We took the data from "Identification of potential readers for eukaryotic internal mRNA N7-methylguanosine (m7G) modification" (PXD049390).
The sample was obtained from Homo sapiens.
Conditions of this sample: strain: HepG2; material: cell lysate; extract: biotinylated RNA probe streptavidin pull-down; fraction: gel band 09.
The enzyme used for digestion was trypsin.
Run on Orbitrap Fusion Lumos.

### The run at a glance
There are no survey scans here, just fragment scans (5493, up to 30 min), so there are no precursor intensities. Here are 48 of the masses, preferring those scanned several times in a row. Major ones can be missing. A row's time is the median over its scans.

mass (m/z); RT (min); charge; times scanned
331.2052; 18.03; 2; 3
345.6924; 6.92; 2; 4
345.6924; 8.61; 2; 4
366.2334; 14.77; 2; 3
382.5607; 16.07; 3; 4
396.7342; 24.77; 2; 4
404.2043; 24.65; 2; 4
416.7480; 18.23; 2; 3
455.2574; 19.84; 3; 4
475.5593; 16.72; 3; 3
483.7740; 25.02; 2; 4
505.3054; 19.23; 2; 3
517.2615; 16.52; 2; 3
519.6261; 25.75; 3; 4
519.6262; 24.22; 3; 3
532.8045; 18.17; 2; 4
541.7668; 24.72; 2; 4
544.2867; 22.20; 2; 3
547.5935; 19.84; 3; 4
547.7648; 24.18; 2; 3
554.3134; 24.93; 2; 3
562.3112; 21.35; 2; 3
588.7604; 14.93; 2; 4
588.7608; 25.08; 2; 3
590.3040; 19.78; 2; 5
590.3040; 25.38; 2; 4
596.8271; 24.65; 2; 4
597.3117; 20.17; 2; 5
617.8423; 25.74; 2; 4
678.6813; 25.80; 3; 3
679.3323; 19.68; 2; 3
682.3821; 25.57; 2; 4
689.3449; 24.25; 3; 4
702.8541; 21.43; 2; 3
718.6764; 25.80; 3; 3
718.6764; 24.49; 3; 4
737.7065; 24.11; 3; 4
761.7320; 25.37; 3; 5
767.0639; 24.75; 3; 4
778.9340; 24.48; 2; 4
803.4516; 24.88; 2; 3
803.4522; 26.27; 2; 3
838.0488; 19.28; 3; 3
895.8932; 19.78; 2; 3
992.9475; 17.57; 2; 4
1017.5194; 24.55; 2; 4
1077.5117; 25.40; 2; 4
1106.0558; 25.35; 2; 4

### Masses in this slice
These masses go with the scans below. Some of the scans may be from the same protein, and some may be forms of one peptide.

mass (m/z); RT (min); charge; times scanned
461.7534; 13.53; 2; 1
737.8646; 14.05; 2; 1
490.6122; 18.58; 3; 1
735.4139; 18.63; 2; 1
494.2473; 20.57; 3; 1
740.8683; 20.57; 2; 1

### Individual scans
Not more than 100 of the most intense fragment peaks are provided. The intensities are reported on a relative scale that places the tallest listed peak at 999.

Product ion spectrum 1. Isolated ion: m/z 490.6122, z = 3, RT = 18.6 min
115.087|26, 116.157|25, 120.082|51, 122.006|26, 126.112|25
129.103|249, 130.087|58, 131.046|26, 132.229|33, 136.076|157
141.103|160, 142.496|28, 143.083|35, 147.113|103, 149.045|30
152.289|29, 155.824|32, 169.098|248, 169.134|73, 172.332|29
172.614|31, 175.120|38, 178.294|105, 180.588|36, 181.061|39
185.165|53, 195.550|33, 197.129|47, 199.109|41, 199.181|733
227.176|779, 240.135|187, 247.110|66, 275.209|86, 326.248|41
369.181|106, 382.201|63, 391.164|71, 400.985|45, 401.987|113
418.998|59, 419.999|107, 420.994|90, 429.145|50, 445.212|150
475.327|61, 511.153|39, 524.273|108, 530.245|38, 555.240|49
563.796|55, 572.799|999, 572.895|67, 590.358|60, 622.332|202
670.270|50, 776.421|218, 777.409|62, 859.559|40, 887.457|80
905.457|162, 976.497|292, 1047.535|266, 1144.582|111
Interpretation: LLVPAAEGEDSLKK
How sure: 99%
Peaks accounted for:
- 572.80: y11^2+
- 227.18: b2
- 199.18: a2
- 976.50: y9
- 1047.54: y10
- 129.10: y1-18
- 169.10: internal PA
- 776.42: y7
- 622.33: y12^2+
- 240.14: internal PAA
- 905.46: y8
- 141.10: internal PA-28
- 1144.58: y11
- 524.27: y10^2+
- 369.18: internal PAAE
- 147.11: y1
- 275.21: y2
- 887.46: y8-18
- 169.13: internal VP-28
- 382.20: y11^3+
- 475.33: y4
- 590.36: y5
- 130.09: y1-17
- 563.80: y11-18^2+
- 555.24: internal PAAEGE
- 197.13: internal VP
- 326.25: b3
- 143.08: internal AA
- 115.09: internal AA-28

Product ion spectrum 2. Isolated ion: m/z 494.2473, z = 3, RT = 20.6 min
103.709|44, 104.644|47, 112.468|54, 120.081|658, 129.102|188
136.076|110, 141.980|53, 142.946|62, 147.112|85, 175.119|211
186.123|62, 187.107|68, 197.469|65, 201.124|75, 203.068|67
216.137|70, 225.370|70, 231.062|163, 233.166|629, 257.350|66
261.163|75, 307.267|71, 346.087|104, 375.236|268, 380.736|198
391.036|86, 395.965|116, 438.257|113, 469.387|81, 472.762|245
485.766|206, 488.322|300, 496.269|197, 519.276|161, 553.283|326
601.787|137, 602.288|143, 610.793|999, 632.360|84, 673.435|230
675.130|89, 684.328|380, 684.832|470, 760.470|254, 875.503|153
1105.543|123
Interpretation: LFDDDDSGKISLR
How sure: 99%
Peaks accounted for:
- 610.79: y11^2+
- 120.08: immonium F
- 233.17: a2
- 684.83: y12^2+ iso1
- 684.33: y12^2+
- 553.28: y10^2+
- 488.32: y4
- 375.24: y3
- 760.47: y7
- 673.44: y6
- 175.12: y1
- 380.74: y7^2+
- 231.06: internal DD
- 875.50: y8
- 602.29: y11-17^2+
- 601.79: y11-18^2+
- 1105.54: y10
- 438.26: y8^2+
- 346.09: internal DDD
- 201.12: internal IS
- 261.16: b2
- 203.07: internal DS
- 186.12: internal GK

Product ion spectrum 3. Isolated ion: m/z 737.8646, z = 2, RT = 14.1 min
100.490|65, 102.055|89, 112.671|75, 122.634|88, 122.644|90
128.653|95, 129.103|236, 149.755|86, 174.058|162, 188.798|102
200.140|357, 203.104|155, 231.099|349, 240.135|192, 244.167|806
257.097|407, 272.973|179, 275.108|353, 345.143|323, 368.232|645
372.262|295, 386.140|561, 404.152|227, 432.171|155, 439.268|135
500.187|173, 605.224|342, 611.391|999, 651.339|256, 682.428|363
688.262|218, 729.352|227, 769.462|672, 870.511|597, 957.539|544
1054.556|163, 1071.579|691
Interpretation: (+42.01)-MTENSTSAPAAKPK
How sure: 99%
Peaks accounted for:
- 611.39: y6
- 244.17: y2
- 1071.58: y11
- 769.46: y8
- 368.23: internal PAAK
- 870.51: y9
- 386.14: b3-18
- 957.54: y10
- 257.10: b2-18
- 682.43: y7
- 200.14: internal AK
- 275.11: b2
- 231.10: internal TE
- 605.22: b5
- 345.14: internal TEN
- 372.26: y3
- 651.34: y13^2+
- 129.10: y1-18
- 729.35: parent-17^2+
- 404.15: b3
- 688.26: b6-18
- 240.14: internal APA
- 500.19: b4-18
- 1054.56: y11-17
- 174.06: b1
- 203.10: internal TE-28
- 102.06: immonium E

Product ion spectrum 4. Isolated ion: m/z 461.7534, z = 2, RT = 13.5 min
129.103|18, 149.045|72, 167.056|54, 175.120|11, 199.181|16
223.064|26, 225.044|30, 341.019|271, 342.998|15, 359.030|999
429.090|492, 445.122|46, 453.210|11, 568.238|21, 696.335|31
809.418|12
Interpretation: ILKDYDR
How sure: 90%
Peaks accounted for:
- 696.34: y5
- 568.24: y4
- 199.18: a2
- 809.42: y6
- 453.21: y3
- 175.12: y1

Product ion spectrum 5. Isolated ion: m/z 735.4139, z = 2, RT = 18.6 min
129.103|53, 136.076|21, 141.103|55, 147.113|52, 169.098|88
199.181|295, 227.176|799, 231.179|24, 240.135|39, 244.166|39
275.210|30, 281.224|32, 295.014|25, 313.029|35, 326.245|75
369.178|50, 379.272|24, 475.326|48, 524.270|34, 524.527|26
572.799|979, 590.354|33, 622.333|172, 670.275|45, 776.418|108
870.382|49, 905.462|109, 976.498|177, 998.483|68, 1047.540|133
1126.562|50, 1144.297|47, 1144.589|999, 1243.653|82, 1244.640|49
The same neutral mass as scan 1, in a different charge state and at about the same time. The peaks in common include that scan's y7, y8, y9, y10, y10^2+, y11, y11^2+ and y12^2+.
Interpretation: LLVPAAEGEDSLKK
How sure: 99%
Peaks accounted for:
- 1144.59: y11
- 572.80: y11^2+
- 227.18: b2
- 199.18: a2
- 976.50: y9
- 622.33: y12^2+
- 1047.54: y10
- 905.46: y8
- 776.42: y7
- 169.10: internal PA
- 1243.65: y12
- 326.25: b3
- 141.10: internal PA-28
- 129.10: y1-18
- 147.11: y1
- 369.18: internal PAAE
- 475.33: y4
- 240.14: internal PAA
- 524.27: y10^2+
- 590.35: y5
- 275.21: y2

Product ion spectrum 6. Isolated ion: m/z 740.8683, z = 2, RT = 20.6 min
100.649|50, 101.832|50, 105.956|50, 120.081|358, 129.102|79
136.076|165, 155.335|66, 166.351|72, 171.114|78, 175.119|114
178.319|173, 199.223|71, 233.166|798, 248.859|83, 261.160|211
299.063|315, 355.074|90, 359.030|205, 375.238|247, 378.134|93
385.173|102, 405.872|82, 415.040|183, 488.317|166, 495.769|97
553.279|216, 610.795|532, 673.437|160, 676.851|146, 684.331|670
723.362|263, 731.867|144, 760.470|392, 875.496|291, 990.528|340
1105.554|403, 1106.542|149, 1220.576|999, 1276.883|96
Same neutral mass as scan 2, in a different charge state and at about the same time. Recurring here: scan 2's y4, y6, y7, y8, y10, y10^2+, y11^2+ and y12^2+.
Interpretation: LFDDDDSGKISLR
How sure: 99%
Peaks accounted for:
- 1220.58: y11
- 233.17: a2
- 684.33: y12^2+
- 610.80: y11^2+
- 1105.55: y10
- 760.47: y7
- 120.08: immonium F
- 990.53: y9
- 875.50: y8
- 375.24: y3
- 553.28: y10^2+
- 261.16: b2
- 488.32: y4
- 673.44: y6
- 731.87: parent-18^2+
- 175.12: y1
- 495.77: y9^2+

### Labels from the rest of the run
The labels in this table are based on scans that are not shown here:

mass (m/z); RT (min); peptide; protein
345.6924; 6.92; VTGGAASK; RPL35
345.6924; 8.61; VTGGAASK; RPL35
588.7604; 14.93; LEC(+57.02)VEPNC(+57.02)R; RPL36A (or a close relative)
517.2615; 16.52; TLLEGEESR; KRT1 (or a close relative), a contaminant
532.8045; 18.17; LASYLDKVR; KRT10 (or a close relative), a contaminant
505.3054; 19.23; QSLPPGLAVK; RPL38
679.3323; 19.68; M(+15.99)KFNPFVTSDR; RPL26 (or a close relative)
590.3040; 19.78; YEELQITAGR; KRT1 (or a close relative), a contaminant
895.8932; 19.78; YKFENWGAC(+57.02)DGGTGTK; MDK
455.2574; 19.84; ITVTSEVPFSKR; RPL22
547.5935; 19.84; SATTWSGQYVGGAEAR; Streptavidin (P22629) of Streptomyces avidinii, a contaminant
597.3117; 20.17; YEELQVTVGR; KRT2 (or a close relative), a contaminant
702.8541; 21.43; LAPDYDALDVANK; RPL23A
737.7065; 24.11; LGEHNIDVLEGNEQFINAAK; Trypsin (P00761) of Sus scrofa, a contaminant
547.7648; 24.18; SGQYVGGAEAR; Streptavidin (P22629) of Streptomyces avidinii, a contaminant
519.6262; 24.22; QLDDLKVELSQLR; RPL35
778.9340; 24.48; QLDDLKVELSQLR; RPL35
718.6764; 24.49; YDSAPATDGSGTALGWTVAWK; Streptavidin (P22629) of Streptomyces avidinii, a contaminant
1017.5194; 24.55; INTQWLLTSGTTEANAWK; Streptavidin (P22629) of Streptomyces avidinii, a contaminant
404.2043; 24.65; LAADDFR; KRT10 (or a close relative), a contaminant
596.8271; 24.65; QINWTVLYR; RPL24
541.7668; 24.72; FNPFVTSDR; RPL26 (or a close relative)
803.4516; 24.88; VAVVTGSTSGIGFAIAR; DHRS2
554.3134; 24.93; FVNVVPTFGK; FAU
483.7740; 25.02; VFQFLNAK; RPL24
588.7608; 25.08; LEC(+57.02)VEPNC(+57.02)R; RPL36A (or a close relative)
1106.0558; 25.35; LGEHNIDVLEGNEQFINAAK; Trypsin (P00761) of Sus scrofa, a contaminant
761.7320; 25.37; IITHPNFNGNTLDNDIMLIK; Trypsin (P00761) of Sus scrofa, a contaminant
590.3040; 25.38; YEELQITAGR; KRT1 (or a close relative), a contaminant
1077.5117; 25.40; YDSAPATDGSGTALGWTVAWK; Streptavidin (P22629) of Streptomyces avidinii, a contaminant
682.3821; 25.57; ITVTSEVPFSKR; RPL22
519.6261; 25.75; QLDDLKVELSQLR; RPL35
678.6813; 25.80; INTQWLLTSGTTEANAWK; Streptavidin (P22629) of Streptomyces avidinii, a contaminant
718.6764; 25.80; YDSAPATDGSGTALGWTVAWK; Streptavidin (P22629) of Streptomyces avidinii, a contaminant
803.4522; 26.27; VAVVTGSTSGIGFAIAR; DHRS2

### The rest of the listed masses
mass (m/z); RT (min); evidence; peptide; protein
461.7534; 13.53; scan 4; ILKDYDR; CETN3
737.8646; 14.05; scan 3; (+42.01)-MTENSTSAPAAKPK; H1-0
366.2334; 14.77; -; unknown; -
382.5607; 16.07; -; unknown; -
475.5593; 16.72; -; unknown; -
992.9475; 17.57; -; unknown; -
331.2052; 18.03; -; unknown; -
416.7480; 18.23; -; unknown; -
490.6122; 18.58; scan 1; LLVPAAEGEDSLKK; QKI
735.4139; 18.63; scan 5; LLVPAAEGEDSLKK; QKI
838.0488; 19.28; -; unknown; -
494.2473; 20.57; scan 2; LFDDDDSGKISLR; CETN3
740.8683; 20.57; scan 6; LFDDDDSGKISLR; CETN3
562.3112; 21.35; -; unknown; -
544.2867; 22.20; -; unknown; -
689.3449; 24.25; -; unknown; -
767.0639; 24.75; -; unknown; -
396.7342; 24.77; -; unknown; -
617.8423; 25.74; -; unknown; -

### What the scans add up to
- Scans 2, 4 and 6: 2 peptides of Centrin-3 (CETN3, O15182). These scans cover residues 69-75 and 109-121 of its 167 residues.